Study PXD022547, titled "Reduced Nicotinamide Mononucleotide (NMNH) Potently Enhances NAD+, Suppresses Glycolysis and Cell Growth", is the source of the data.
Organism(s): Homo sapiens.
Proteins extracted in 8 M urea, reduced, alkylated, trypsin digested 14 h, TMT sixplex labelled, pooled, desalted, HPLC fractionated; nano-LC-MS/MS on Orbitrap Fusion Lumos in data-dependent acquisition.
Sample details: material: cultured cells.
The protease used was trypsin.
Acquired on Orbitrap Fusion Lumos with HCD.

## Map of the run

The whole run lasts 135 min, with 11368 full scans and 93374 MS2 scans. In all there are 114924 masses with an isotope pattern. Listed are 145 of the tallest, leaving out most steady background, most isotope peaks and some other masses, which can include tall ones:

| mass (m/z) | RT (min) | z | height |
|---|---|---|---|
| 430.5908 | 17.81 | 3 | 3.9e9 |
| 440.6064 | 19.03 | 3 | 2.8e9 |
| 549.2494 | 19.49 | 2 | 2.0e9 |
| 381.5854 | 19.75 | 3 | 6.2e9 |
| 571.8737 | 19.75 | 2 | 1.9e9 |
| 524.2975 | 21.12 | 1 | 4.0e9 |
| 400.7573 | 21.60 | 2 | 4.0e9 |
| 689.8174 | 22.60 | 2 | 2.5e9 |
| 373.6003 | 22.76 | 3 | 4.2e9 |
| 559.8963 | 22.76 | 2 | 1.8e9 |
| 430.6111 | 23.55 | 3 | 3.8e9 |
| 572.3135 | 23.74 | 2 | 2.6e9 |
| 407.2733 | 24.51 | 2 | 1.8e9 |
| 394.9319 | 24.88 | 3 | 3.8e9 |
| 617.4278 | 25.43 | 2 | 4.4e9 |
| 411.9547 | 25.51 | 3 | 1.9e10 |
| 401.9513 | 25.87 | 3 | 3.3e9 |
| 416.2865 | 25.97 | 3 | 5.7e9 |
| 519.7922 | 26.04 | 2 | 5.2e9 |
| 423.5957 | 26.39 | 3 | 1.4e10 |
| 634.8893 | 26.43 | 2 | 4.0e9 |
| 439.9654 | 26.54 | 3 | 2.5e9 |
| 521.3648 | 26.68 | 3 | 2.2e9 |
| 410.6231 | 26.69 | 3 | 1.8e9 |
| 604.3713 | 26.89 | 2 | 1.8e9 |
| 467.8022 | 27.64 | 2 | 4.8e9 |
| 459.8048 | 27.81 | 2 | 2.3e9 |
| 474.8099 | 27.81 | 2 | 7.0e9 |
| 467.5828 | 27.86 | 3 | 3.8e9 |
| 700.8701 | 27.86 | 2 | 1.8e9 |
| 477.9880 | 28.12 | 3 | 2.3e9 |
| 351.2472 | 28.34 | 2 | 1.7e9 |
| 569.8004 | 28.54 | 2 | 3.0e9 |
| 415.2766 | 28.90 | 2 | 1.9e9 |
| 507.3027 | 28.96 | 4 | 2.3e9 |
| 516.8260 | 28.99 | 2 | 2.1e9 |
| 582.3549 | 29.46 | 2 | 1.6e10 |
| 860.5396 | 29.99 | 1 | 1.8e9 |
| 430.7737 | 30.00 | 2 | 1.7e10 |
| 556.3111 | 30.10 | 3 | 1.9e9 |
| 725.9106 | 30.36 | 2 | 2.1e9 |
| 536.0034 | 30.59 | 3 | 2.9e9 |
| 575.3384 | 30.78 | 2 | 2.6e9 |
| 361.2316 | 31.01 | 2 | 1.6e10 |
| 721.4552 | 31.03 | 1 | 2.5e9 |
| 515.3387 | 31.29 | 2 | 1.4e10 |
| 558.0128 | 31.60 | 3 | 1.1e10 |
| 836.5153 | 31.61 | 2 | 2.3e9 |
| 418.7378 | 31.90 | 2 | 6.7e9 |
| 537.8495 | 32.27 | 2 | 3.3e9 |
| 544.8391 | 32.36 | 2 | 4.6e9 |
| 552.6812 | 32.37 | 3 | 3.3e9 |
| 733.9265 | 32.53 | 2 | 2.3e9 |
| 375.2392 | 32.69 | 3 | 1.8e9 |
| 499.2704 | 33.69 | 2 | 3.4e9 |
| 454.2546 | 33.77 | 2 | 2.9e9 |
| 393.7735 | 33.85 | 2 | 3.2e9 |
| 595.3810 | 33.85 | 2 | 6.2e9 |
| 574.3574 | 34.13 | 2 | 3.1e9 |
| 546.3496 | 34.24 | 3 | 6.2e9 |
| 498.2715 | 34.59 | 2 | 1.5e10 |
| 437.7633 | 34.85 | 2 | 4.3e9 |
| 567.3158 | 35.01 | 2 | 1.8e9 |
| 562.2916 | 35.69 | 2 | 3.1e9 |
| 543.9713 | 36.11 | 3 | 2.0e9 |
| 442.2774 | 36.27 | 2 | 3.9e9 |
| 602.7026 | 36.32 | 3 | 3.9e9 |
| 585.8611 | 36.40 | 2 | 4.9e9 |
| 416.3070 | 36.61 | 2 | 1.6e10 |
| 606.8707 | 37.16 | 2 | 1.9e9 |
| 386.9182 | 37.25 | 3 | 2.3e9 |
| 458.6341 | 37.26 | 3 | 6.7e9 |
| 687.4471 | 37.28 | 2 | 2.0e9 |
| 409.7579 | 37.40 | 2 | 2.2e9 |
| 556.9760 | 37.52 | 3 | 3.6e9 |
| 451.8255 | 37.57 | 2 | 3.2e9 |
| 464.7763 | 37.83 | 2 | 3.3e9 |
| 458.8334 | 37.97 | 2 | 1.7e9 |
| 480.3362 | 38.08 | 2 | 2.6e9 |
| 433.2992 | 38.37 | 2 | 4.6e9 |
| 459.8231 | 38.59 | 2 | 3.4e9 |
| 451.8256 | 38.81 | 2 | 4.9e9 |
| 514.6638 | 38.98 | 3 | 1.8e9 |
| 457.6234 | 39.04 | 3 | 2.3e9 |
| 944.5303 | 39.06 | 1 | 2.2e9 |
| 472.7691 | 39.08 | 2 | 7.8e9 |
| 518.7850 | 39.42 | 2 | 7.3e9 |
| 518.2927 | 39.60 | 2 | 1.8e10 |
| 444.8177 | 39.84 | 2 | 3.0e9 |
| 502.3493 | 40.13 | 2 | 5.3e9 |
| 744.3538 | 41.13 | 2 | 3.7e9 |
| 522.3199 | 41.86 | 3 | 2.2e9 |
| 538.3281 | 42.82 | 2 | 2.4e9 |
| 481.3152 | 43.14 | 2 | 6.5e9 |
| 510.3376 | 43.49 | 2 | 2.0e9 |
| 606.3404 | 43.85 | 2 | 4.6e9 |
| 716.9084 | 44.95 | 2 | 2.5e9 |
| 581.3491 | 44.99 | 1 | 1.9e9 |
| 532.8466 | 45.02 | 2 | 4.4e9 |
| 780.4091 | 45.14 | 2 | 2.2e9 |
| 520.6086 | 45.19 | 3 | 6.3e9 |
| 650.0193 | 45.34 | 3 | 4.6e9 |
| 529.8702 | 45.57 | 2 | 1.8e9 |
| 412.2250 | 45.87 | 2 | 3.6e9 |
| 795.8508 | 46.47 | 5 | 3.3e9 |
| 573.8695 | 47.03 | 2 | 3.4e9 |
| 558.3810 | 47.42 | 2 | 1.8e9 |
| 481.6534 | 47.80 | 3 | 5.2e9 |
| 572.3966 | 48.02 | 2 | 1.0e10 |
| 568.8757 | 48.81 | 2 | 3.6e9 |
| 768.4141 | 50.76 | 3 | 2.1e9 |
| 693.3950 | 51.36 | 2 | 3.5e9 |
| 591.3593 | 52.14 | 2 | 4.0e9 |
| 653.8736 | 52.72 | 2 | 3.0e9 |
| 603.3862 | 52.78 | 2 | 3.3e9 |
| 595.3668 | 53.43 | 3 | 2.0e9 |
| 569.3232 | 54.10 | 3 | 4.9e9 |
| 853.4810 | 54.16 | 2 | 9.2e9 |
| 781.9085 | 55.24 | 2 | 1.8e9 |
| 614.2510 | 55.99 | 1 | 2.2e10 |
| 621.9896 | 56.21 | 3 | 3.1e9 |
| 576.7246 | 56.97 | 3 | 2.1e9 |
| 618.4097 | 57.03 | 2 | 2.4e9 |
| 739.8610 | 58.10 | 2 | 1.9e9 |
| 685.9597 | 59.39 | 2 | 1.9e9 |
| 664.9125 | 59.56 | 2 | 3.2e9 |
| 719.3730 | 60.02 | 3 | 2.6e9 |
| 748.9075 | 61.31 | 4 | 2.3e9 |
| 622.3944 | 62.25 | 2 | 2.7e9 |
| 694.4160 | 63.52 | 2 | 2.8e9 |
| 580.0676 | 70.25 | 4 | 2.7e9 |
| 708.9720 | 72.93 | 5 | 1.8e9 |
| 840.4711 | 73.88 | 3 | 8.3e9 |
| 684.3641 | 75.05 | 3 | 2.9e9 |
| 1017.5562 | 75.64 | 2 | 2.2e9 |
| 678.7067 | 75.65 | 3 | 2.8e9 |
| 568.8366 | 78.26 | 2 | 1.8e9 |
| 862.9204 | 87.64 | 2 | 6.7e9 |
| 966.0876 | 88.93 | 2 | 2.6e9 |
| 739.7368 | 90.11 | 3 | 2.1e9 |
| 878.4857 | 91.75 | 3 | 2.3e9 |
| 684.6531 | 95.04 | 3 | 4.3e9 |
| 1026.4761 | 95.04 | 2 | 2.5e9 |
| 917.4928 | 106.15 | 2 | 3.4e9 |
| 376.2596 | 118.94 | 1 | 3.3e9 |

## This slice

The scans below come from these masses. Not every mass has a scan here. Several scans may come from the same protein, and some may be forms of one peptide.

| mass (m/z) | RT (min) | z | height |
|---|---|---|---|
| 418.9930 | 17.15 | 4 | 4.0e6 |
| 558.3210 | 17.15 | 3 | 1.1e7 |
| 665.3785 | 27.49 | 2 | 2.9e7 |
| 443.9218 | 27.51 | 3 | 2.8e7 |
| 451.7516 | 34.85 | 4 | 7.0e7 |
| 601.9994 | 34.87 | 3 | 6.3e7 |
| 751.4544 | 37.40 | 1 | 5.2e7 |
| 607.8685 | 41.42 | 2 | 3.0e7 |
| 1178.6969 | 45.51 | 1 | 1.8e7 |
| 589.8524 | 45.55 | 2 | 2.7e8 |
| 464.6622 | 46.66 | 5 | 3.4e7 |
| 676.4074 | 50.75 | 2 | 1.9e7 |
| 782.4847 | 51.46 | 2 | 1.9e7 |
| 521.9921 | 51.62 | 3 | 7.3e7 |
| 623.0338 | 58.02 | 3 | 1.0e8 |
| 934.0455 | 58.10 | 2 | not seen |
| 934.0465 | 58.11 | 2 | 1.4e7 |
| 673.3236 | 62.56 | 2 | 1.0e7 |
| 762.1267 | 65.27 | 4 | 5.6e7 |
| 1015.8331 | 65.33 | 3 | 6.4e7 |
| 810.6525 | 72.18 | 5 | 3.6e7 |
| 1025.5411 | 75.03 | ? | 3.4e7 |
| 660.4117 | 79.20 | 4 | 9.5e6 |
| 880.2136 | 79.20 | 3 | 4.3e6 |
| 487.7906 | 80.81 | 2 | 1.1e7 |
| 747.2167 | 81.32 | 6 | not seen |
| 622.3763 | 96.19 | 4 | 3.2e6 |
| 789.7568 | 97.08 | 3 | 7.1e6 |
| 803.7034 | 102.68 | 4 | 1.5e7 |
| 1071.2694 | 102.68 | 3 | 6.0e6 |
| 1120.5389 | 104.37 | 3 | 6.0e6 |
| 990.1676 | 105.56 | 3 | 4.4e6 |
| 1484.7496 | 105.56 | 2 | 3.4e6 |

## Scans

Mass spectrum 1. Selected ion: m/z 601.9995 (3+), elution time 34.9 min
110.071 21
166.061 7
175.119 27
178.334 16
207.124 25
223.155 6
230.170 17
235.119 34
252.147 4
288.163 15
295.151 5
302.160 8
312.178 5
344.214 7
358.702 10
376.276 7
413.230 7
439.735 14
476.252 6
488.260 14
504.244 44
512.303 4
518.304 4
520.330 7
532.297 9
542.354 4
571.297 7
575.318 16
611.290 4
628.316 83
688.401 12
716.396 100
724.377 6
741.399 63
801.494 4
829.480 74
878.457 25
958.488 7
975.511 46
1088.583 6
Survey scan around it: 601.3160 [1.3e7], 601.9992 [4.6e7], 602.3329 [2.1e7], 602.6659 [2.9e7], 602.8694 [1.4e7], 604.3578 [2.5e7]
Suggested sequence: [+229.1629]-NC[+57.0215]VILPHIGSATHR (99%)
From: Glyoxylate reductase/hydroxypyruvate reductase (GRHPR, Q9UBQ7)
Peaks accounted for:
- imm. H, 110.07
- y1, 175.12
- int PH-CO, 207.12
- whole tag, 230.17
- int PH, 235.12
- y2-NH3, 295.15
- y2, 312.18
- b1, 344.21
- y3, 413.23
- y8^2, 439.74
- a2, 476.25
- y9^2, 488.26
- b2, 504.24
- b7^2, 532.30
- y5, 571.30
- a3, 575.32
- y6-NH3, 611.29
- y6, 628.32
- a4, 688.40
- b4, 716.40
- y7-NH3, 724.38
- y7, 741.40
- b5, 829.48
- y8, 878.46
- y9-NH3, 958.49
- y9, 975.51

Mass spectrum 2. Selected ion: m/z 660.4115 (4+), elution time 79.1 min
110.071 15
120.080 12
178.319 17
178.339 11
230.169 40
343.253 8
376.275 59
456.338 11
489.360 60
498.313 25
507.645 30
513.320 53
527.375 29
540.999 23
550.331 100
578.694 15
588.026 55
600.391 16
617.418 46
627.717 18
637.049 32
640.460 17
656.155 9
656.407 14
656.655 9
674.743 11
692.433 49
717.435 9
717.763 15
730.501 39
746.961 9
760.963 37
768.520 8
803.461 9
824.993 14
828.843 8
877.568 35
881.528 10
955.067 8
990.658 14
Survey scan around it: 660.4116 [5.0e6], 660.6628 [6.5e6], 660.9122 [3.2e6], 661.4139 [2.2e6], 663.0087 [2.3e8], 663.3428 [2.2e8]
Suggested sequence: [+229.1629]-LLALQEEK[+229.1629]HQLFLQLK[+229.1629] (99%)
From: G protein pathway suppressor 2 (GPS2, Q13227)
Peaks accounted for:
- imm. H, 110.07
- imm. F, 120.08
- whole tag, 230.17
- b1, 343.25
- y1, 376.28
- b2, 456.34
- y2, 489.36
- b9^3, 507.65
- b3, 527.38
- b10^3, 550.33
- b11^3, 588.03
- y3-NH3, 600.39
- y3, 617.42
- b12^3, 637.05
- b4, 640.46
- parent-NH3^4, 656.16
- parent-NH3^4+i, 656.41
- parent-NH3^4+2i, 656.66
- b13^3, 674.74
- b8^2, 692.43
- b14^3, 717.44
- b14^3+i, 717.76
- y4, 730.50
- b9^2, 760.96
- b5, 768.52
- b10^2, 824.99
- y5, 877.57
- b11^2, 881.53
- b12^2, 955.07
- y6, 990.66

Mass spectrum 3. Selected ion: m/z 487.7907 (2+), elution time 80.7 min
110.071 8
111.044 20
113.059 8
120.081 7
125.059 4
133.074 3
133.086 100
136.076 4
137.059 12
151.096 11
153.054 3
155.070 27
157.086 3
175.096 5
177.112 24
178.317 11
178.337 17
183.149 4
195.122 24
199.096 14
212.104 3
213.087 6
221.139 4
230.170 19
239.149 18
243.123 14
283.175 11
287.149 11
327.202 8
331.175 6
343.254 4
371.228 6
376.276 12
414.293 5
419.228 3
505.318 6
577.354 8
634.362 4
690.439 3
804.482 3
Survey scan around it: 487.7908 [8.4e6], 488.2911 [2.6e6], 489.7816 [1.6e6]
Suggested sequence: unknown

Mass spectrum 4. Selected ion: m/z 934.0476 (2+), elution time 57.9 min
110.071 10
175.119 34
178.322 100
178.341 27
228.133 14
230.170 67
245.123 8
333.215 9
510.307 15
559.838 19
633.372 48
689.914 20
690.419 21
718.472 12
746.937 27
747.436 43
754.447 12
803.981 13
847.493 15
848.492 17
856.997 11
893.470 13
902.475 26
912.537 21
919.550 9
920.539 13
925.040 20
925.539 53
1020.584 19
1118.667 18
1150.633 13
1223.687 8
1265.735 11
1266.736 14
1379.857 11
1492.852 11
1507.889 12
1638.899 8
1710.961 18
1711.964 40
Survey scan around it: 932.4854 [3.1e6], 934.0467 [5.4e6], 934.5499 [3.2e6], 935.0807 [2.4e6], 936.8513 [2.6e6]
Suggested sequence: [+229.1629]-MK[+229.1629]ETAVFINISR (99%)
From: Glyoxylate reductase/hydroxypyruvate reductase (GRHPR, Q9UBQ7)
Peaks accounted for:
- y1, 175.12
- whole tag, 230.17
- y2-NH3, 245.12
- a1, 333.22
- b6^2, 559.84
- b7^2, 633.37
- b8^2, 689.91
- b8^2+i, 690.42
- b2, 718.47
- b9^2, 746.94
- b9^2+i, 747.44
- y7, 848.49
- parent-H2O^2, 925.04
- parent-NH3^2, 925.54
- y9, 1020.58
- b6, 1118.67
- b7, 1265.74
- b7+i, 1266.74
- b9, 1492.85

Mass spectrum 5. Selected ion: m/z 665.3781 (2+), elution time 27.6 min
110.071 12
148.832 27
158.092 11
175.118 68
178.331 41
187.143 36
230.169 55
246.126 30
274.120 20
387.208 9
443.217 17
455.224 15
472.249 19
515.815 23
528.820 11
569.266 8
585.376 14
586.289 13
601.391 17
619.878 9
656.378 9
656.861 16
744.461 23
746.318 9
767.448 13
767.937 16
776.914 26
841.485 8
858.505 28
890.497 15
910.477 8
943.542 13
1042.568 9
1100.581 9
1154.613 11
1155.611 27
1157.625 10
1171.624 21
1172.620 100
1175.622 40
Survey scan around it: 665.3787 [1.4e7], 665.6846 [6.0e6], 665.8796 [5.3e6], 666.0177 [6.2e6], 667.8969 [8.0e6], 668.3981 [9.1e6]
Suggested sequence: C[+57.0215]LIK[+229.1629]NPAER (99%)
From: Dual specificity mitogen-activated protein kinase kinase 1 (MAP2K1, Q02750) (or a close relative)
Peaks accounted for:
- y1-NH3, 158.09
- y1, 175.12
- whole tag, 230.17
- a2, 246.13
- b2, 274.12
- b3, 387.21
- y4-NH3, 455.22
- y4, 472.25
- y7^2, 528.82
- y5-NH3, 569.27
- y5, 586.29
- parent-H2O^2, 656.38
- parent-NH3^2, 656.86
- b4, 744.46
- b5-NH3, 841.49
- b5, 858.51
- y6, 943.54

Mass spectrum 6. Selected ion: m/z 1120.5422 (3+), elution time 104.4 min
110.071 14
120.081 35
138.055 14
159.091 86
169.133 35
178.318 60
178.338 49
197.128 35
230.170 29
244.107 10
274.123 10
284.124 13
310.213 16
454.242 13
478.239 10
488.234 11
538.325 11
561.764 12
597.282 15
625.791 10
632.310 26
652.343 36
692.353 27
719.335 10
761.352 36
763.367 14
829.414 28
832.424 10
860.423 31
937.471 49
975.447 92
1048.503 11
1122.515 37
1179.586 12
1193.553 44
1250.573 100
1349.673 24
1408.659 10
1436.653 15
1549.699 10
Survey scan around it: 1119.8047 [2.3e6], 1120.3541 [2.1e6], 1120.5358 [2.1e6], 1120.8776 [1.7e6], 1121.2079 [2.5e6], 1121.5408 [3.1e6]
Suggested sequence: [+229.1629]-SDAEEVDFAGWLC[+57.0215]STIGLNQPSTPTHAAGV (90%)
From: Dual specificity mitogen-activated protein kinase kinase 1 (MAP2K1, Q02750)
Peaks accounted for:
- imm. H, 110.07
- imm. F, 120.08
- imm. W, 159.09
- whole tag, 230.17
- int GW, 244.11
- int LC[+57.0215], 274.12
- y5, 454.24
- int PTHAA, 478.24
- b4, 632.31
- y7, 652.34
- b5, 761.35
- a6, 832.42
- b6, 860.42
- y10, 937.47
- b7, 975.45
- y11-NH3, 1048.50
- b8, 1122.52
- y12, 1179.59
- b9, 1193.55
- b10, 1250.57
- y14, 1349.67
- a11, 1408.66
- b11, 1436.65

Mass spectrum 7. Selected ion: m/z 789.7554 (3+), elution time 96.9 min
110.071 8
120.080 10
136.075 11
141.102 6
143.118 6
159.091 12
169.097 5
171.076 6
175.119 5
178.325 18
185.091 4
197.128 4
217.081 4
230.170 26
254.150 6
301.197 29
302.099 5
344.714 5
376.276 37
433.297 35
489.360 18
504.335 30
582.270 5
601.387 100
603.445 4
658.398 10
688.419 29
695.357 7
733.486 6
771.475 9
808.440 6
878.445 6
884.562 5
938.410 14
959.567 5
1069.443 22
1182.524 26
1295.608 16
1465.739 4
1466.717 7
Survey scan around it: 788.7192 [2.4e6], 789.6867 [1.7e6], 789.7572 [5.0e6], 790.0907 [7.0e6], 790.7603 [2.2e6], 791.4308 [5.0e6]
Suggested sequence: DEGWLAEHMLILGITSPAGK[+229.1629] (99%)
From: Phosphoenolpyruvate carboxykinase [GTP], mitochondrial (PCK2, Q16822)
Peaks accounted for:
- imm. H, 110.07
- int PA-CO, 141.10
- imm. W, 159.09
- int PA, 169.10
- int SP, 185.09
- a2, 217.08
- whole tag, 230.17
- y4^2, 301.20
- b3, 302.10
- y5^2, 344.71
- y1, 376.28
- y2, 433.30
- y3, 504.34
- y4, 601.39
- y5, 688.42
- b8, 938.41
- y8, 959.57
- b9, 1069.44
- b10, 1182.52
- b11, 1295.61

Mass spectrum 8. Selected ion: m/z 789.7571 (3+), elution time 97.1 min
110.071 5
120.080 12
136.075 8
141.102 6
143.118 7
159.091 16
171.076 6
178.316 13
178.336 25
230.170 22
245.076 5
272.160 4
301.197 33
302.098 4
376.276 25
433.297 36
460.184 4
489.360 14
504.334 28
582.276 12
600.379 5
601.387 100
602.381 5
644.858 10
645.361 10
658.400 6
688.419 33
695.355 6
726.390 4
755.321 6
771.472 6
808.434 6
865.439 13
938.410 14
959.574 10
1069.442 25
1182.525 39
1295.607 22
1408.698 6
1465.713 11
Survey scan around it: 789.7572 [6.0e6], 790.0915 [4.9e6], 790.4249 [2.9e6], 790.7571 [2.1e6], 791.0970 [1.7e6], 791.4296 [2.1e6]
The same precursor as scan 7 and at about the same time. Shared peaks include that scan's b11, y1, y2, y3, y4, y4^2, y5 and y8.
Suggested sequence: DEGWLAEHMLILGITSPAGK[+229.1629] (99%)
From: Phosphoenolpyruvate carboxykinase [GTP], mitochondrial (PCK2, Q16822)
Peaks accounted for:
- imm. H, 110.07
- imm. W, 159.09
- whole tag, 230.17
- b2, 245.08
- int GIT, 272.16
- y4^2, 301.20
- b3, 302.10
- y1, 376.28
- y2, 433.30
- y3, 504.33
- y4, 601.39
- y5, 688.42
- y8, 959.57
- b9, 1069.44
- b10, 1182.53
- b11, 1295.61
- b12, 1408.70
- b13, 1465.71

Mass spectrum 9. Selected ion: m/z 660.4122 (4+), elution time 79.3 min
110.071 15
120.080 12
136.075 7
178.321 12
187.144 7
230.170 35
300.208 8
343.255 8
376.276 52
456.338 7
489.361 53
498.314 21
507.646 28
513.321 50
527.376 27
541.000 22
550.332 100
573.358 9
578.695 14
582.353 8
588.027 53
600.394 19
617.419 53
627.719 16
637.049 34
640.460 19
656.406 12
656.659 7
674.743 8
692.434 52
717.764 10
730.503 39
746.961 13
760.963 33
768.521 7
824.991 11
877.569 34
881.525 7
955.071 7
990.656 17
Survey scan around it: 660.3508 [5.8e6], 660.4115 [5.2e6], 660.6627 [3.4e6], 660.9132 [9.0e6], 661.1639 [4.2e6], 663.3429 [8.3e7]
Same precursor as scan 2 and at about the same time. Recurring here: scan 2's b12^3, b13^3, y1, y2, y3, y4, y5 and y6.
Suggested sequence: [+229.1629]-LLALQEEK[+229.1629]HQLFLQLK[+229.1629] (99%)
From: G protein pathway suppressor 2 (GPS2, Q13227)
Peaks accounted for:
- imm. H, 110.07
- imm. F, 120.08
- whole tag, 230.17
- b1, 343.26
- y1, 376.28
- b2, 456.34
- y2, 489.36
- b9^3, 507.65
- b3, 527.38
- b10^3, 550.33
- b11^3, 588.03
- y3-NH3, 600.39
- y3, 617.42
- b12^3, 637.05
- b4, 640.46
- b13^3, 674.74
- b8^2, 692.43
- y4, 730.50
- b9^2, 760.96
- b5, 768.52
- b10^2, 824.99
- y5, 877.57
- b12^2, 955.07
- y6, 990.66

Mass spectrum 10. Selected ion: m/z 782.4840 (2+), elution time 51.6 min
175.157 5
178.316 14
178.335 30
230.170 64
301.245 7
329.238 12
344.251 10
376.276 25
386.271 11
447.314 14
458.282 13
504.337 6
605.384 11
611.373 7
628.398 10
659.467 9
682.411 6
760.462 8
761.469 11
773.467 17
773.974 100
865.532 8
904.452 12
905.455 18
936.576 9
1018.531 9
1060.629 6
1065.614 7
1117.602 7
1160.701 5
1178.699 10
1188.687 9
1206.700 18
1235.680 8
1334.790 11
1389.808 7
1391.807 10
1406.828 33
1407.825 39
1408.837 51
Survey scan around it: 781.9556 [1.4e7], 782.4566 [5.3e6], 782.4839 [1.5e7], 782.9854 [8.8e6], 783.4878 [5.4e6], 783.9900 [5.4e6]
Suggested sequence: [+229.1629]-RLEAFLTQK[+229.1629] (99%)
From: Dual specificity mitogen-activated protein kinase kinase 1 (MAP2K1, Q02750) (or a close relative)
Peaks accounted for:
- whole tag, 230.17
- y1, 376.28
- b1, 386.27
- y2, 504.34
- y3, 605.38
- b3-NH3, 611.37
- b3, 628.40
- b4-NH3, 682.41
- parent-H2O^2, 773.47
- parent-NH3^2, 773.97
- y5, 865.53
- y6, 936.58
- b7, 1060.63
- y7, 1065.61
- y8-H2O, 1160.70
- y8, 1178.70
- b8, 1188.69

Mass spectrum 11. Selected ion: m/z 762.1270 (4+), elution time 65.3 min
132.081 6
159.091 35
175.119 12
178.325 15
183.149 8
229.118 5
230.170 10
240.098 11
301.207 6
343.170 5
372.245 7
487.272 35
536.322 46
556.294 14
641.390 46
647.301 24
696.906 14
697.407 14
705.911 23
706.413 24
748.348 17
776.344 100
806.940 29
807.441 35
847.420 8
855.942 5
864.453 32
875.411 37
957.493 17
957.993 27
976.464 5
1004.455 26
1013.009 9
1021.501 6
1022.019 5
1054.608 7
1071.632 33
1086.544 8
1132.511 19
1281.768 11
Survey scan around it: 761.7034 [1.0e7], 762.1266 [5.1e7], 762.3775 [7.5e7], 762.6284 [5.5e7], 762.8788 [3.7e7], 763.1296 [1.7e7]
Suggested sequence: [+229.1629]-AADC[+57.0215]EVEQWDSDEPIPAK[+229.1629]ELER (99%)
From: Glyoxylate reductase/hydroxypyruvate reductase (GRHPR, Q9UBQ7)
Peaks accounted for:
- imm. W, 159.09
- y1, 175.12
- int EV, 229.12
- whole tag, 230.17
- b1, 301.21
- b2, 372.25
- b3, 487.27
- y7^2, 536.32
- y9^2, 641.39
- b4, 647.30
- y10-H2O^2, 696.91
- y10-H2O^2+i, 697.41
- y10^2, 705.91
- y10^2+i, 706.41
- a5, 748.35
- b5, 776.34
- y12^2, 806.94
- y12^2+i, 807.44
- a6, 847.42
- y13-NH3^2, 855.94
- y13^2, 864.45
- b6, 875.41
- y14^2, 957.49
- y14^2+i, 957.99
- a7, 976.46
- b7, 1004.46
- y15-NH3^2, 1013.01
- y7-NH3, 1054.61
- y7, 1071.63
- b8, 1132.51
- y9, 1281.77

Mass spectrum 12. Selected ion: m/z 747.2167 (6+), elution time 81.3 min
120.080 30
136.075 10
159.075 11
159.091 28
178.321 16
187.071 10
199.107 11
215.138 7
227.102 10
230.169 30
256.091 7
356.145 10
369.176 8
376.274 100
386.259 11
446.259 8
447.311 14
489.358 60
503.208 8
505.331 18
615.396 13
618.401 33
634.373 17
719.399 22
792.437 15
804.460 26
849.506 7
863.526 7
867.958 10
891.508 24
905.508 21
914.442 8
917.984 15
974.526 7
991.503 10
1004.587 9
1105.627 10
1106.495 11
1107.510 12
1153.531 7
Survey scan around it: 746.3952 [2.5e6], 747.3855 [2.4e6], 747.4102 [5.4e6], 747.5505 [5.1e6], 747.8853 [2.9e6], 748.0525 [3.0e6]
Suggested sequence: FK[+229.1629]ETGVITPEEFVAAGDHLVHHC[+57.0215]PTWQWATGEELK[+229.1629] (90%)
From: Ubiquitin-like-conjugating enzyme ATG3 (ATG3, Q9NT62)
Peaks accounted for:
- imm. F, 120.08
- int TG, 159.08
- imm. W, 159.09
- int GE, 187.07
- int TP, 199.11
- int IT, 215.14
- int PE, 227.10
- whole tag, 230.17
- int PEE, 356.15
- y1, 376.27
- b6^2, 446.26
- y2, 489.36
- int PEEF, 503.21
- b2, 505.33
- y3, 618.40
- b3, 634.37
- b5, 792.44
- y5, 804.46
- b6, 891.51
- y6, 905.51
- b7, 1004.59
- b8, 1105.63

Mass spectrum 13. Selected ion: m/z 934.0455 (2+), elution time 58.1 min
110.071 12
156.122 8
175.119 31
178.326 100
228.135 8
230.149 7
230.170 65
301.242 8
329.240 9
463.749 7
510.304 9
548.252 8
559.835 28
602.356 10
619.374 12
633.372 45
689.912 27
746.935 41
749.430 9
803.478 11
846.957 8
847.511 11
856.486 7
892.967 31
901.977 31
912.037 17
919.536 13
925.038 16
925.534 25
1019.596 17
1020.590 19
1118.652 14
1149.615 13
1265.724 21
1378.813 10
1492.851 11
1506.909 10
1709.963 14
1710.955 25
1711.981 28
The same precursor as scan 4 and at about the same time. The peaks in common include scan 4's b6^2, b7, b7^2, b8^2, b9, b9^2, y1 and y9.
Suggested sequence: [+229.1629]-MK[+229.1629]ETAVFINISR (99%)
From: Glyoxylate reductase/hydroxypyruvate reductase (GRHPR, Q9UBQ7)
Peaks accounted for:
- y1, 175.12
- int IN, 228.14
- whole tag, 230.17
- b6^2, 559.84
- y5, 602.36
- b7^2, 633.37
- b8^2, 689.91
- b9^2, 746.94
- y6, 749.43
- b10^2, 803.48
- b3, 847.51
- y8, 919.54
- parent-H2O^2, 925.04
- parent-NH3^2, 925.53
- b5, 1019.60
- y9, 1020.59
- b6, 1118.65
- y10, 1149.62
- b7, 1265.72
- b8, 1378.81
- b9, 1492.85
- y11, 1506.91

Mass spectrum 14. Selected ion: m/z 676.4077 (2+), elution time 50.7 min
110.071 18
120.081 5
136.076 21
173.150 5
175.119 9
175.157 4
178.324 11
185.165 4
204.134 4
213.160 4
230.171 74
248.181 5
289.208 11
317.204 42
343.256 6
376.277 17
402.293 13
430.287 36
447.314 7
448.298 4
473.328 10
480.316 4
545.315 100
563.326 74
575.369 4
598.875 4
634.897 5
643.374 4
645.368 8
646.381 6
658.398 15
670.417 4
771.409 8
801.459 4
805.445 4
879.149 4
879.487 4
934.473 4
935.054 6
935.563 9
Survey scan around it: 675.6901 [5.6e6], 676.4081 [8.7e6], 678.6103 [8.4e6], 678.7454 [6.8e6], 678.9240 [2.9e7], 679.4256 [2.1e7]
Suggested sequence: no reliable match

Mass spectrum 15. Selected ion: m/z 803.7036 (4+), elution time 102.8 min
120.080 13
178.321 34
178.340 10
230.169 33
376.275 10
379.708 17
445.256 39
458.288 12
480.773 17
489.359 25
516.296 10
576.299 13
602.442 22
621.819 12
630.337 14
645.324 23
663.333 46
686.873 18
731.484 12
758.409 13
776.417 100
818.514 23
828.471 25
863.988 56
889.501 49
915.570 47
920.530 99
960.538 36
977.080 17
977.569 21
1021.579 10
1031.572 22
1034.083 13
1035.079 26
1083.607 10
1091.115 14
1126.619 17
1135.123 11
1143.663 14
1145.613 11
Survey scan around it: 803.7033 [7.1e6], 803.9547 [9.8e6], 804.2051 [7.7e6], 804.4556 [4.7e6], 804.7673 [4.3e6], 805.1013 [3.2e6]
Suggested sequence: [+229.1629]-NTMSLLAANNLLAGLRGEPMPSELK[+229.1629]L (99%)
From: Glyoxylate reductase/hydroxypyruvate reductase (GRHPR, Q9UBQ7)
Peaks accounted for:
- whole tag, 230.17
- b2, 445.26
- y6^2, 458.29
- y2, 489.36
- b3, 576.30
- y3, 602.44
- b4-H2O, 645.32
- b4, 663.33
- y4, 731.48
- b5-H2O, 758.41
- b5, 776.42
- y5, 818.51
- y13^2, 828.47
- y14^2, 863.99
- b6, 889.50
- y6, 915.57
- y15^2, 920.53
- b7, 960.54
- y16^2, 977.08
- b8, 1031.57
- y17^2, 1034.08
- b18^2, 1035.08
- b19^2, 1083.61
- y18^2, 1091.12
- y8, 1143.66
- b9, 1145.61

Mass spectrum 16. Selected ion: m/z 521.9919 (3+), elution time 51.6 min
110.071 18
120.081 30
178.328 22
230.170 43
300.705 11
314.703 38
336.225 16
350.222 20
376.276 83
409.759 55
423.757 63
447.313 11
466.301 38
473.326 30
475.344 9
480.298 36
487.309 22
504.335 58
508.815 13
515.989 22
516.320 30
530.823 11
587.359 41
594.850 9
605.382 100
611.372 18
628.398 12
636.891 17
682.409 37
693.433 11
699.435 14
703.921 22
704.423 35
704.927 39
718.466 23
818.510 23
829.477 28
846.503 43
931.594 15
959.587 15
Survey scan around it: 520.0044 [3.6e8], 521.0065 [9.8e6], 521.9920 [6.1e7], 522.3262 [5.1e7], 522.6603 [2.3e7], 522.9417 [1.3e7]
Same neutral mass as scan 10, at another charge and at about the same time. Shared peaks include scan 10's b3, y1, y2 and y3.
Suggested sequence: [+229.1629]-RLEAFLTQK[+229.1629] (99%)
From: Dual specificity mitogen-activated protein kinase kinase 1 (MAP2K1, Q02750) (or a close relative)
Peaks accounted for:
- imm. F, 120.08
- whole tag, 230.17
- b3^2, 314.70
- b4^2, 350.22
- y1, 376.28
- b5^2, 423.76
- b6^2, 480.30
- y2-NH3, 487.31
- y2, 504.34
- parent-H2O^3, 515.99
- parent-NH3^3, 516.32
- b7^2, 530.82
- b8^2, 594.85
- y3, 605.38
- b3-NH3, 611.37
- b3, 628.40
- b4-NH3, 682.41
- b4, 699.44
- y4, 718.47
- a5, 818.51
- b5-NH3, 829.48
- b5, 846.50
- a6, 931.59
- b6, 959.59

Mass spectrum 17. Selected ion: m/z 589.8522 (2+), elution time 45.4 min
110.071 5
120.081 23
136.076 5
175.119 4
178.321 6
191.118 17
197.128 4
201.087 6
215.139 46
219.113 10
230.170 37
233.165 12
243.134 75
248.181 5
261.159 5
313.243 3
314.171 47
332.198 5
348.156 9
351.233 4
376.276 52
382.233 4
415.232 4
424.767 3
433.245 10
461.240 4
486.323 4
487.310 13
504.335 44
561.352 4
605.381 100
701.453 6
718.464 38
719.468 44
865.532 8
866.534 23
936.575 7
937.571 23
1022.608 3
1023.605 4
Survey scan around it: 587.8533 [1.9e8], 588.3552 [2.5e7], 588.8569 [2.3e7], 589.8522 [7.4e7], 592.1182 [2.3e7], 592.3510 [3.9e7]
Compared with scan 10, the neutral mass is about 385.26 Da lighter. Recurring here: that scan's y1, y2, y3, y5 and y6. Shifted by that mass: that scan's b3 to 243.13 (b2 here).
Suggested sequence: LEAFLTQK[+229.1629] (99%)
From: Dual specificity mitogen-activated protein kinase kinase 1 (MAP2K1, Q02750) (or a close relative)
Peaks accounted for:
- imm. F, 120.08
- int AF-CO, 191.12
- int EA, 201.09
- a2, 215.14
- int AF, 219.11
- whole tag, 230.17
- int FL-CO, 233.17
- b2, 243.13
- int FL, 261.16
- b3, 314.17
- int AFL, 332.20
- int EAF, 348.16
- y1, 376.28
- a4, 433.25
- b4, 461.24
- y2-H2O, 486.32
- y2-NH3, 487.31
- y2, 504.34
- y3, 605.38
- y4, 718.46
- y5, 865.53
- y6, 936.58

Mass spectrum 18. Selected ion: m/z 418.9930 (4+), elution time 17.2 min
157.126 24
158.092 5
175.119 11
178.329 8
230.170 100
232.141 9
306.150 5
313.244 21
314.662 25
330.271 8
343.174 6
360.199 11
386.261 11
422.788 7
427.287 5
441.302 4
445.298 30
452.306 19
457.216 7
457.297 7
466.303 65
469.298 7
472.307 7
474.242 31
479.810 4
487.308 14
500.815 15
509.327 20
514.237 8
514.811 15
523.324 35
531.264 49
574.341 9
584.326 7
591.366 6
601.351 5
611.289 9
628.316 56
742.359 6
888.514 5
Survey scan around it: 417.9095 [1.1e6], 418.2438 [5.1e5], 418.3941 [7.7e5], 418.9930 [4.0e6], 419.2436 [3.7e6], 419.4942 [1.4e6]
Suggested sequence: SK[+229.1629]EK[+229.1629]NPGNQGR (99%)
From: Transport and Golgi organization protein 1 homolog (MIA3, Q5JRA6)
Peaks accounted for:
- y1-NH3, 158.09
- y1, 175.12
- whole tag, 230.17
- y2, 232.14
- y6-NH3^2, 306.15
- y6^2, 314.66
- y3-NH3, 343.17
- y3, 360.20
- b2-H2O, 427.29
- b2, 445.30
- y4-NH3, 457.22
- b4-H2O^2, 457.30
- b4^2, 466.30
- int K[+229.1629]E-H2O, 469.30
- int K[+229.1629]N, 472.31
- y4, 474.24
- int K[+229.1629]E, 487.31
- y5-NH3, 514.24
- b5-NH3^2, 514.81
- b5^2, 523.32
- y5, 531.26
- b3, 574.34
- int EK[+229.1629]N, 601.35
- y6-NH3, 611.29
- y6, 628.32
- y7, 742.36

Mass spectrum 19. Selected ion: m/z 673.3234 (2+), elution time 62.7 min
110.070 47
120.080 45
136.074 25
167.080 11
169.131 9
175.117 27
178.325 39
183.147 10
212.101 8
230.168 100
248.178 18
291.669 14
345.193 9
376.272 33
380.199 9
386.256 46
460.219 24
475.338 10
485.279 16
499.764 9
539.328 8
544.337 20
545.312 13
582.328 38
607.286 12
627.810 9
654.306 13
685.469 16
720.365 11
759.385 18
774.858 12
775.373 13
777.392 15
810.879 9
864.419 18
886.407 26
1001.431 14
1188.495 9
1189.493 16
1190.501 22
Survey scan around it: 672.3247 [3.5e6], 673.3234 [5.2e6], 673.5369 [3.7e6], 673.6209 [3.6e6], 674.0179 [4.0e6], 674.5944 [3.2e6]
Suggested sequence: [+229.1629]-DDFLGSFC[+57.0215]R (99%)
From: Sphingomyelin phosphodiesterase 4 (SMPD4, Q9NXE4)
Peaks accounted for:
- imm. F, 120.08
- y1, 175.12
- whole tag, 230.17
- b1, 345.19
- b2, 460.22
- b3, 607.29
- b4, 720.37
- b5-H2O, 759.39
- b5, 777.39
- b6, 864.42
- y7, 886.41
- y8, 1001.43

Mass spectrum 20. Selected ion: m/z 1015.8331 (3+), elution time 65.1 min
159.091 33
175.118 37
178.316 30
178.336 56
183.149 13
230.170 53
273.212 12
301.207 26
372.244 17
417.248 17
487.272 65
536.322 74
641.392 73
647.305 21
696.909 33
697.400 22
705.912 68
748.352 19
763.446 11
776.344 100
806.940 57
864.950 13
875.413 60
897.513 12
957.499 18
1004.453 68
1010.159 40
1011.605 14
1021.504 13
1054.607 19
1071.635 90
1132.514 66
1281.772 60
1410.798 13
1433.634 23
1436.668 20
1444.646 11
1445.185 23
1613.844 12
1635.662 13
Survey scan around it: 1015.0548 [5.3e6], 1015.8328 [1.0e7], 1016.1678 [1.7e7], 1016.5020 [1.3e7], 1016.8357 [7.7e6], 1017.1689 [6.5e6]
The same neutral mass as scan 11, at another charge and at about the same time. The peaks in common include scan 11's y1, y7, y7^2, y9, y9^2, y10^2, y12^2 and y14^2.
Suggested sequence: [+229.1629]-AADC[+57.0215]EVEQWDSDEPIPAK[+229.1629]ELER (99%)
From: Glyoxylate reductase/hydroxypyruvate reductase (GRHPR, Q9UBQ7)
Peaks accounted for:
- imm. W, 159.09
- y1, 175.12
- whole tag, 230.17
- a1, 273.21
- b1, 301.21
- b2, 372.24
- y3, 417.25
- b3, 487.27
- y7^2, 536.32
- y9^2, 641.39
- b4, 647.31
- y10-H2O^2, 696.91
- y10-NH3^2, 697.40
- y10^2, 705.91
- a5, 748.35
- b5, 776.34
- y12^2, 806.94
- b6, 875.41
- y14^2, 957.50
- b7, 1004.45
- parent-NH3^3, 1010.16
- y7-NH3, 1054.61
- y7, 1071.64
- b8, 1132.51
- y9, 1281.77
- y10, 1410.80
- b10, 1433.63
- b12, 1635.66

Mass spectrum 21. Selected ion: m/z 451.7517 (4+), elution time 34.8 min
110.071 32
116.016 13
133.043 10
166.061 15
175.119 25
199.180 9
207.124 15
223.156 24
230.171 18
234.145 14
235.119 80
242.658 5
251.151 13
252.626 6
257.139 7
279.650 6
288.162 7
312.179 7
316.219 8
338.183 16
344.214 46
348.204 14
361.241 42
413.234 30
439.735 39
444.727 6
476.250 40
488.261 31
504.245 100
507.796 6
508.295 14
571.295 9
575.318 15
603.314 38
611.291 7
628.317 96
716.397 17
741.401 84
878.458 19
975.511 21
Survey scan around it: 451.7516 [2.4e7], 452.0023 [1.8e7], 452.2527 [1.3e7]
Same neutral mass as scan 1, in a different charge state and at about the same time. Shared peaks include scan 1's y2, y5, y6, y7, y8, y8^2, y9 and y9^2.
Suggested sequence: [+229.1629]-NC[+57.0215]VILPHIGSATHR (99%)
From: Glyoxylate reductase/hydroxypyruvate reductase (GRHPR, Q9UBQ7)
Peaks accounted for:
- imm. H, 110.07
- imm. C(cam), 133.04
- y1, 175.12
- int PH-CO, 207.12
- int HI-CO, 223.16
- whole tag, 230.17
- int PH, 235.12
- int HI, 251.15
- y2, 312.18
- a1, 316.22
- b1, 344.21
- int LPH, 348.20
- y8^2, 439.74
- a2, 476.25
- y9^2, 488.26
- b2, 504.25
- y5, 571.30
- a3, 575.32
- b3, 603.31
- y6-NH3, 611.29
- y6, 628.32
- b4, 716.40
- y7, 741.40
- y8, 878.46
- y9, 975.51

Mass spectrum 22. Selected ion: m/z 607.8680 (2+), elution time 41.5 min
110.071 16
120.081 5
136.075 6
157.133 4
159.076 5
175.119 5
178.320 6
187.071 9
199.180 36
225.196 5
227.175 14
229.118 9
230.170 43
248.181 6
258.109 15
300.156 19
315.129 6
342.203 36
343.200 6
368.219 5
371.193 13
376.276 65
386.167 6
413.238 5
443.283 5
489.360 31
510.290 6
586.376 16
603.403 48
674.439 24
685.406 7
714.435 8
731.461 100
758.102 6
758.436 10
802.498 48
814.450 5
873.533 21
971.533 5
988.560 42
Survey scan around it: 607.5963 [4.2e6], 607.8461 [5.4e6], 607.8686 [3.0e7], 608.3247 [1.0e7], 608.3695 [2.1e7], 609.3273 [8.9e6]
Suggested sequence: ILDAAGANLK[+229.1629] (99%)
From: Glyoxylate reductase/hydroxypyruvate reductase (GRHPR, Q9UBQ7)
Peaks accounted for:
- int DA-CO, 159.08
- int DA, 187.07
- a2, 199.18
- b2, 227.18
- int LD, 229.12
- whole tag, 230.17
- int DAA, 258.11
- int LDA, 300.16
- int DAAG, 315.13
- b3, 342.20
- int LDAA, 371.19
- y1, 376.28
- b4, 413.24
- y2, 489.36
- y3-NH3, 586.38
- y3, 603.40
- y4, 674.44
- y5-NH3, 714.44
- y5, 731.46
- y6, 802.50
- y7, 873.53
- y8-NH3, 971.53
- y8, 988.56

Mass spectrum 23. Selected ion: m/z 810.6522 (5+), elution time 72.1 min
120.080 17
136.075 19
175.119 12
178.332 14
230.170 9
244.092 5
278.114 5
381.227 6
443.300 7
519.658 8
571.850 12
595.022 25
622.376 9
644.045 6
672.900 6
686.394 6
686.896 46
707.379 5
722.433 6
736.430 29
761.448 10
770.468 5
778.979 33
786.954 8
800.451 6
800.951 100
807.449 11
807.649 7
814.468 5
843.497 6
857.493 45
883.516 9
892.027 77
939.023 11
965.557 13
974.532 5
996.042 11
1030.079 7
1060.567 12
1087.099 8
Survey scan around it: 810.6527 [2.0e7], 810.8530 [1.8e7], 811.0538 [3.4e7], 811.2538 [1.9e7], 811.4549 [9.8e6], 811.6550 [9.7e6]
Suggested sequence: no reliable match

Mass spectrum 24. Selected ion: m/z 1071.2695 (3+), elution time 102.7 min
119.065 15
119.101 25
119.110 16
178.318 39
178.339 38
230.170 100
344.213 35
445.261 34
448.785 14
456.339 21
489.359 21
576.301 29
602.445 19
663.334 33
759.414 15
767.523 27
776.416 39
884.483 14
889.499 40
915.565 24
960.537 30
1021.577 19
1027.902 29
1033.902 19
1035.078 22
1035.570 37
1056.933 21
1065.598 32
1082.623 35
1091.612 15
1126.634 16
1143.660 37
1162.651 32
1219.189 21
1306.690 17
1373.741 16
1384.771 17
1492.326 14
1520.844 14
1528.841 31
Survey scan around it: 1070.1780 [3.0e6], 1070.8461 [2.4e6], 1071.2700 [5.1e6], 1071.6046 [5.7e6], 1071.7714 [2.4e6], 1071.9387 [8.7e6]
The same neutral mass as scan 15, in a different charge state and at about the same time. Recurring here: that scan's b5, b6, b7, b18^2, y2, y3, y6 and y8.
Suggested sequence: [+229.1629]-NTMSLLAANNLLAGLRGEPMPSELK[+229.1629]L (90%)
From: Glyoxylate reductase/hydroxypyruvate reductase (GRHPR, Q9UBQ7)
Peaks accounted for:
- whole tag, 230.17
- b1, 344.21
- b2, 445.26
- y2, 489.36
- b3, 576.30
- y3, 602.45
- b4, 663.33
- b5, 776.42
- b6, 889.50
- y6, 915.57
- b7, 960.54
- b18^2, 1035.08
- b18^2+i, 1035.57
- parent-NH3^3, 1065.60
- y19^2, 1126.63
- y8, 1143.66

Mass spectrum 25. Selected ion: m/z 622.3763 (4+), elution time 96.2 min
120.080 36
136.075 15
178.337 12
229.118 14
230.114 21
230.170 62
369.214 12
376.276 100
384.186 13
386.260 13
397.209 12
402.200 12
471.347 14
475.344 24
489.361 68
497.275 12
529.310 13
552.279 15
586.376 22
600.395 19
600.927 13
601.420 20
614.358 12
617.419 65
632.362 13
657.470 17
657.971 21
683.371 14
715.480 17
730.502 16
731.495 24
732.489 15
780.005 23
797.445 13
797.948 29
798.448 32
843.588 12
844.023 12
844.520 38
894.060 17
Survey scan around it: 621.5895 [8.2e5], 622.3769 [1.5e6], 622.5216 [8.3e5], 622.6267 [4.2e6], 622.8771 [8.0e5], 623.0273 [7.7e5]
Suggested sequence: TQTAISVVEEDLK[+229.1629]LLQLK[+229.1629] (99%)
From: Transport and Golgi organization protein 1 homolog (MIA3, Q5JRA6)
Peaks accounted for:
- int VE, 229.12
- b2, 230.11
- whole tag, 230.17
- y1, 376.28
- b4-H2O, 384.19
- b4, 402.20
- y2-H2O, 471.35
- y2, 489.36
- b5-H2O, 497.28
- int DLK[+229.1629], 586.38
- y3-NH3, 600.40
- y6^2, 600.93
- y3, 617.42
- y7^2, 657.47
- y7^2+i, 657.97
- b7-H2O, 683.37
- y4, 730.50
- y5, 843.59
- y10^2, 844.02

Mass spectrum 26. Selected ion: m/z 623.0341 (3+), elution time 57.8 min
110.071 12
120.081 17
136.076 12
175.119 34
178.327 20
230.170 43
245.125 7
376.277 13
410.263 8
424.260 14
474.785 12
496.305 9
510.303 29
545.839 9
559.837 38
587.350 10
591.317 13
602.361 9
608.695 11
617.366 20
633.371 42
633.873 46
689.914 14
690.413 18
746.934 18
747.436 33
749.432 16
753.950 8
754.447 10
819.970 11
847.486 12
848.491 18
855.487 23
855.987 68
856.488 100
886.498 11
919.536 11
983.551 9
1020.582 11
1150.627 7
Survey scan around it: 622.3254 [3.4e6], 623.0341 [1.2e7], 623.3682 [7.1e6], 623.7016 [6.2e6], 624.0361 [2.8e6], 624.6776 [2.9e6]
The same neutral mass as scan 4, in a different charge state and at about the same time. Shared peaks include that scan's b6^2, b7^2, b8^2, b9^2, y1 and y9.
Suggested sequence: [+229.1629]-MK[+229.1629]ETAVFINISR (99%)
From: Glyoxylate reductase/hydroxypyruvate reductase (GRHPR, Q9UBQ7)
Peaks accounted for:
- imm. F, 120.08
- y1, 175.12
- whole tag, 230.17
- y2-NH3, 245.13
- b3^2, 424.26
- b4^2, 474.79
- b5^2, 510.30
- b6^2, 559.84
- y5, 602.36
- b7^2, 633.37
- b7^2+i, 633.87
- b8^2, 689.91
- b8^2+i, 690.41
- b9^2, 746.93
- y6, 749.43
- y11^2, 753.95
- y11^2+i, 754.45
- y8, 919.54
- y9, 1020.58

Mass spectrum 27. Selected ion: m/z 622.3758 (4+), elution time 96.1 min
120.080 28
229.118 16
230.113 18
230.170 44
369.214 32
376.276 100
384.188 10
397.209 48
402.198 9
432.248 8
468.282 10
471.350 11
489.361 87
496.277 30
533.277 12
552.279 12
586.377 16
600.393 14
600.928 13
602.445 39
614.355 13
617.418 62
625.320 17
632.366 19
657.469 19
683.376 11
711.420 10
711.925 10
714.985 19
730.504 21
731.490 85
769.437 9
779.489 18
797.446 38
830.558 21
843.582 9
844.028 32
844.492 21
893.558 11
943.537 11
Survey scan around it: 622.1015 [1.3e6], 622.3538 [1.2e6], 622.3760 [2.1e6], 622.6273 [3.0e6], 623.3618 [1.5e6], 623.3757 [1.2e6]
Same precursor as scan 25 and at about the same time. Recurring here: scan 25's y1, y2, y3, y4, y5, y6^2, y7^2 and y10^2.
Suggested sequence: TQTAISVVEEDLK[+229.1629]LLQLK[+229.1629] (99%)
From: Transport and Golgi organization protein 1 homolog (MIA3, Q5JRA6)
Peaks accounted for:
- int VE, 229.12
- b2, 230.11
- whole tag, 230.17
- y1, 376.28
- b4-H2O, 384.19
- b4, 402.20
- y2-H2O, 471.35
- y2, 489.36
- int DLK[+229.1629], 586.38
- y3-NH3, 600.39
- y6^2, 600.93
- y3, 617.42
- y7^2, 657.47
- b7-H2O, 683.38
- y8^2, 714.99
- y4, 730.50
- y5, 843.58
- y10^2, 844.03
- y11^2, 893.56

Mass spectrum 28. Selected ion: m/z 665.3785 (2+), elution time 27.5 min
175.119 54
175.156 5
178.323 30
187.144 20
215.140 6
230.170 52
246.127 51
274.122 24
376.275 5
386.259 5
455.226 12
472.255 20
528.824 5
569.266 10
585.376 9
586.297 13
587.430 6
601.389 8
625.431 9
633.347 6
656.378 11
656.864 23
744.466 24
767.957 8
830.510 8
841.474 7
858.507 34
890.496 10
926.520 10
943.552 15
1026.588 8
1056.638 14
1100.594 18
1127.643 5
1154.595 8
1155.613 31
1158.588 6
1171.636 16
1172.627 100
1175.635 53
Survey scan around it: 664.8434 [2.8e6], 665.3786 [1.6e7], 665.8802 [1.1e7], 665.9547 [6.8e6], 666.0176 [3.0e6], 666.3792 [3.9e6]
Same precursor as scan 5 and at about the same time. Shared peaks include that scan's b2, b4, b5, y1, y4, y5, y6 and y7^2.
Suggested sequence: C[+57.0215]LIK[+229.1629]NPAER (99%)
From: Dual specificity mitogen-activated protein kinase kinase 1 (MAP2K1, Q02750) (or a close relative)
Peaks accounted for:
- y1, 175.12
- whole tag, 230.17
- a2, 246.13
- b2, 274.12
- y4-NH3, 455.23
- y4, 472.26
- y7^2, 528.82
- y5-NH3, 569.27
- y5, 586.30
- parent-H2O^2, 656.38
- parent-NH3^2, 656.86
- b4, 744.47
- a5, 830.51
- b5-NH3, 841.47
- b5, 858.51
- y6-NH3, 926.52
- y6, 943.55
- b7, 1026.59
- y7, 1056.64

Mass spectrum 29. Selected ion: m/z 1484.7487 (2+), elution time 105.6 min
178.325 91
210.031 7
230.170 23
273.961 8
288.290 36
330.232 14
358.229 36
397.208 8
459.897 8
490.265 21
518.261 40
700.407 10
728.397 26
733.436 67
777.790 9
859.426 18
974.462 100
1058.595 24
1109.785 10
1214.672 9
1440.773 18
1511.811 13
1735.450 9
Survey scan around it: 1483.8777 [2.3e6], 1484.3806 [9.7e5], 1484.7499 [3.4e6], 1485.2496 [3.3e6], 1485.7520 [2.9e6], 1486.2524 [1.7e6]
Suggested sequence: [+229.1629]-QC[+57.0215]PIMDPAWEAPEGVPIDAIIFGGR (90%)
From: Phosphoenolpyruvate carboxykinase [GTP], mitochondrial (PCK2, Q16822)
Peaks accounted for:
- whole tag, 230.17
- a1, 330.23
- b1, 358.23
- int PIDA, 397.21
- a2, 490.27
- b2, 518.26
- b4, 728.40
- y7, 733.44
- b5, 859.43
- b6, 974.46
- y10, 1058.60
- y12, 1214.67
- y14, 1440.77
- y15, 1511.81

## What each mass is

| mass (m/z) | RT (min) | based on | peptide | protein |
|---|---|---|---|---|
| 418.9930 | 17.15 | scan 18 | SK[+229.1629]EK[+229.1629]NPGNQGR | MIA3 |
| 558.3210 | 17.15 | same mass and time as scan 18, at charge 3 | SK[+229.1629]EK[+229.1629]NPGNQGR | MIA3 |
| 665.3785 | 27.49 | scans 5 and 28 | C[+57.0215]LIK[+229.1629]NPAER | MAP2K1 (or a close relative) |
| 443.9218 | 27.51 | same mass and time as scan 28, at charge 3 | C[+57.0215]LIK[+229.1629]NPAER | MAP2K1 (or a close relative) |
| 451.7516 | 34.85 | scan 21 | [+229.1629]-NC[+57.0215]VILPHIGSATHR | GRHPR |
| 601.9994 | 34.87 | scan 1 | [+229.1629]-NC[+57.0215]VILPHIGSATHR | GRHPR |
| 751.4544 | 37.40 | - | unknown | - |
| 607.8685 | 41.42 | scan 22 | ILDAAGANLK[+229.1629] | GRHPR |
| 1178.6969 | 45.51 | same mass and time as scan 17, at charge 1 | LEAFLTQK[+229.1629] | MAP2K1 (or a close relative) |
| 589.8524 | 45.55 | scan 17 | LEAFLTQK[+229.1629] | MAP2K1 (or a close relative) |
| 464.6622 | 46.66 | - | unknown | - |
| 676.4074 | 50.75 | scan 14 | unknown | - |
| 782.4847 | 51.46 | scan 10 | [+229.1629]-RLEAFLTQK[+229.1629] | MAP2K1 (or a close relative) |
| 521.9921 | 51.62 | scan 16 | [+229.1629]-RLEAFLTQK[+229.1629] | MAP2K1 (or a close relative) |
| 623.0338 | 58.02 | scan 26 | [+229.1629]-MK[+229.1629]ETAVFINISR | GRHPR |
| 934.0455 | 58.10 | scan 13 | [+229.1629]-MK[+229.1629]ETAVFINISR | GRHPR |
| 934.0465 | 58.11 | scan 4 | [+229.1629]-MK[+229.1629]ETAVFINISR | GRHPR |
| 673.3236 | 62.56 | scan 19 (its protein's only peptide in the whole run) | [+229.1629]-DDFLGSFC[+57.0215]R | SMPD4 (rests on one peptide) |
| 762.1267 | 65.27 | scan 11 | [+229.1629]-AADC[+57.0215]EVEQWDSDEPIPAK[+229.1629]ELER | GRHPR |
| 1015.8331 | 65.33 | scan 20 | [+229.1629]-AADC[+57.0215]EVEQWDSDEPIPAK[+229.1629]ELER | GRHPR |
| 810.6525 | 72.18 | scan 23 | unknown | - |
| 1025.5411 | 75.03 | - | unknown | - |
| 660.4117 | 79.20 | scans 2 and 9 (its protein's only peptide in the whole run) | [+229.1629]-LLALQEEK[+229.1629]HQLFLQLK[+229.1629] | GPS2 (rests on one peptide) |
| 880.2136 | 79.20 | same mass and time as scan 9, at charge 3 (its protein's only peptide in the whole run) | [+229.1629]-LLALQEEK[+229.1629]HQLFLQLK[+229.1629] | GPS2 (rests on one peptide) |
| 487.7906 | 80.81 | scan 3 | unknown | - |
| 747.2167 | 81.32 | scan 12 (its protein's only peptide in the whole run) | FK[+229.1629]ETGVITPEEFVAAGDHLVHHC[+57.0215]PTWQWATGEELK[+229.1629] | ATG3 (rests on one peptide) |
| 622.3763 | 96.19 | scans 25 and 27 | TQTAISVVEEDLK[+229.1629]LLQLK[+229.1629] | MIA3 |
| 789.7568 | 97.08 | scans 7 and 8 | DEGWLAEHMLILGITSPAGK[+229.1629] | PCK2 |
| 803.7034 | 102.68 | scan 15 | [+229.1629]-NTMSLLAANNLLAGLRGEPMPSELK[+229.1629]L | GRHPR |
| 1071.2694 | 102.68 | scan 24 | [+229.1629]-NTMSLLAANNLLAGLRGEPMPSELK[+229.1629]L | GRHPR |
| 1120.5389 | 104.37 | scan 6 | [+229.1629]-SDAEEVDFAGWLC[+57.0215]STIGLNQPSTPTHAAGV | MAP2K1 |
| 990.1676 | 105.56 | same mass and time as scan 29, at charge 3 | [+229.1629]-QC[+57.0215]PIMDPAWEAPEGVPIDAIIFGGR | PCK2 |
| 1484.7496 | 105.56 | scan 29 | [+229.1629]-QC[+57.0215]PIMDPAWEAPEGVPIDAIIFGGR | PCK2 |

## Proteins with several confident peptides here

- Scans 1, 4, 11, 13, 15, 20, 21, 22, 24 and 26: 5 peptides of Glyoxylate reductase/hydroxypyruvate reductase (GRHPR, Q9UBQ7). These scans cover residues 26-47, 67-76, 234-245, 287-300 and 303-328 of its 328 residues.
- Scans 5, 6, 10, 16, 17 and 28: 4 peptides of Dual specificity mitogen-activated protein kinase kinase 1 (MAP2K1, Q02750). These scans cover residues 49-57, 341-349 and 364-393 of its 393 residues. 3 of the peptides could also come from a close relative.
- Scans 7, 8 and 29: 2 peptides of Phosphoenolpyruvate carboxykinase [GTP], mitochondrial (PCK2, Q16822). These scans cover residues 275-294 and 430-454 of its 640 residues.
- Scans 18, 25 and 27: 2 peptides of Transport and Golgi organization protein 1 homolog (MIA3, Q5JRA6). These scans cover residues 742-752 and 1460-1477 of its 1907 residues.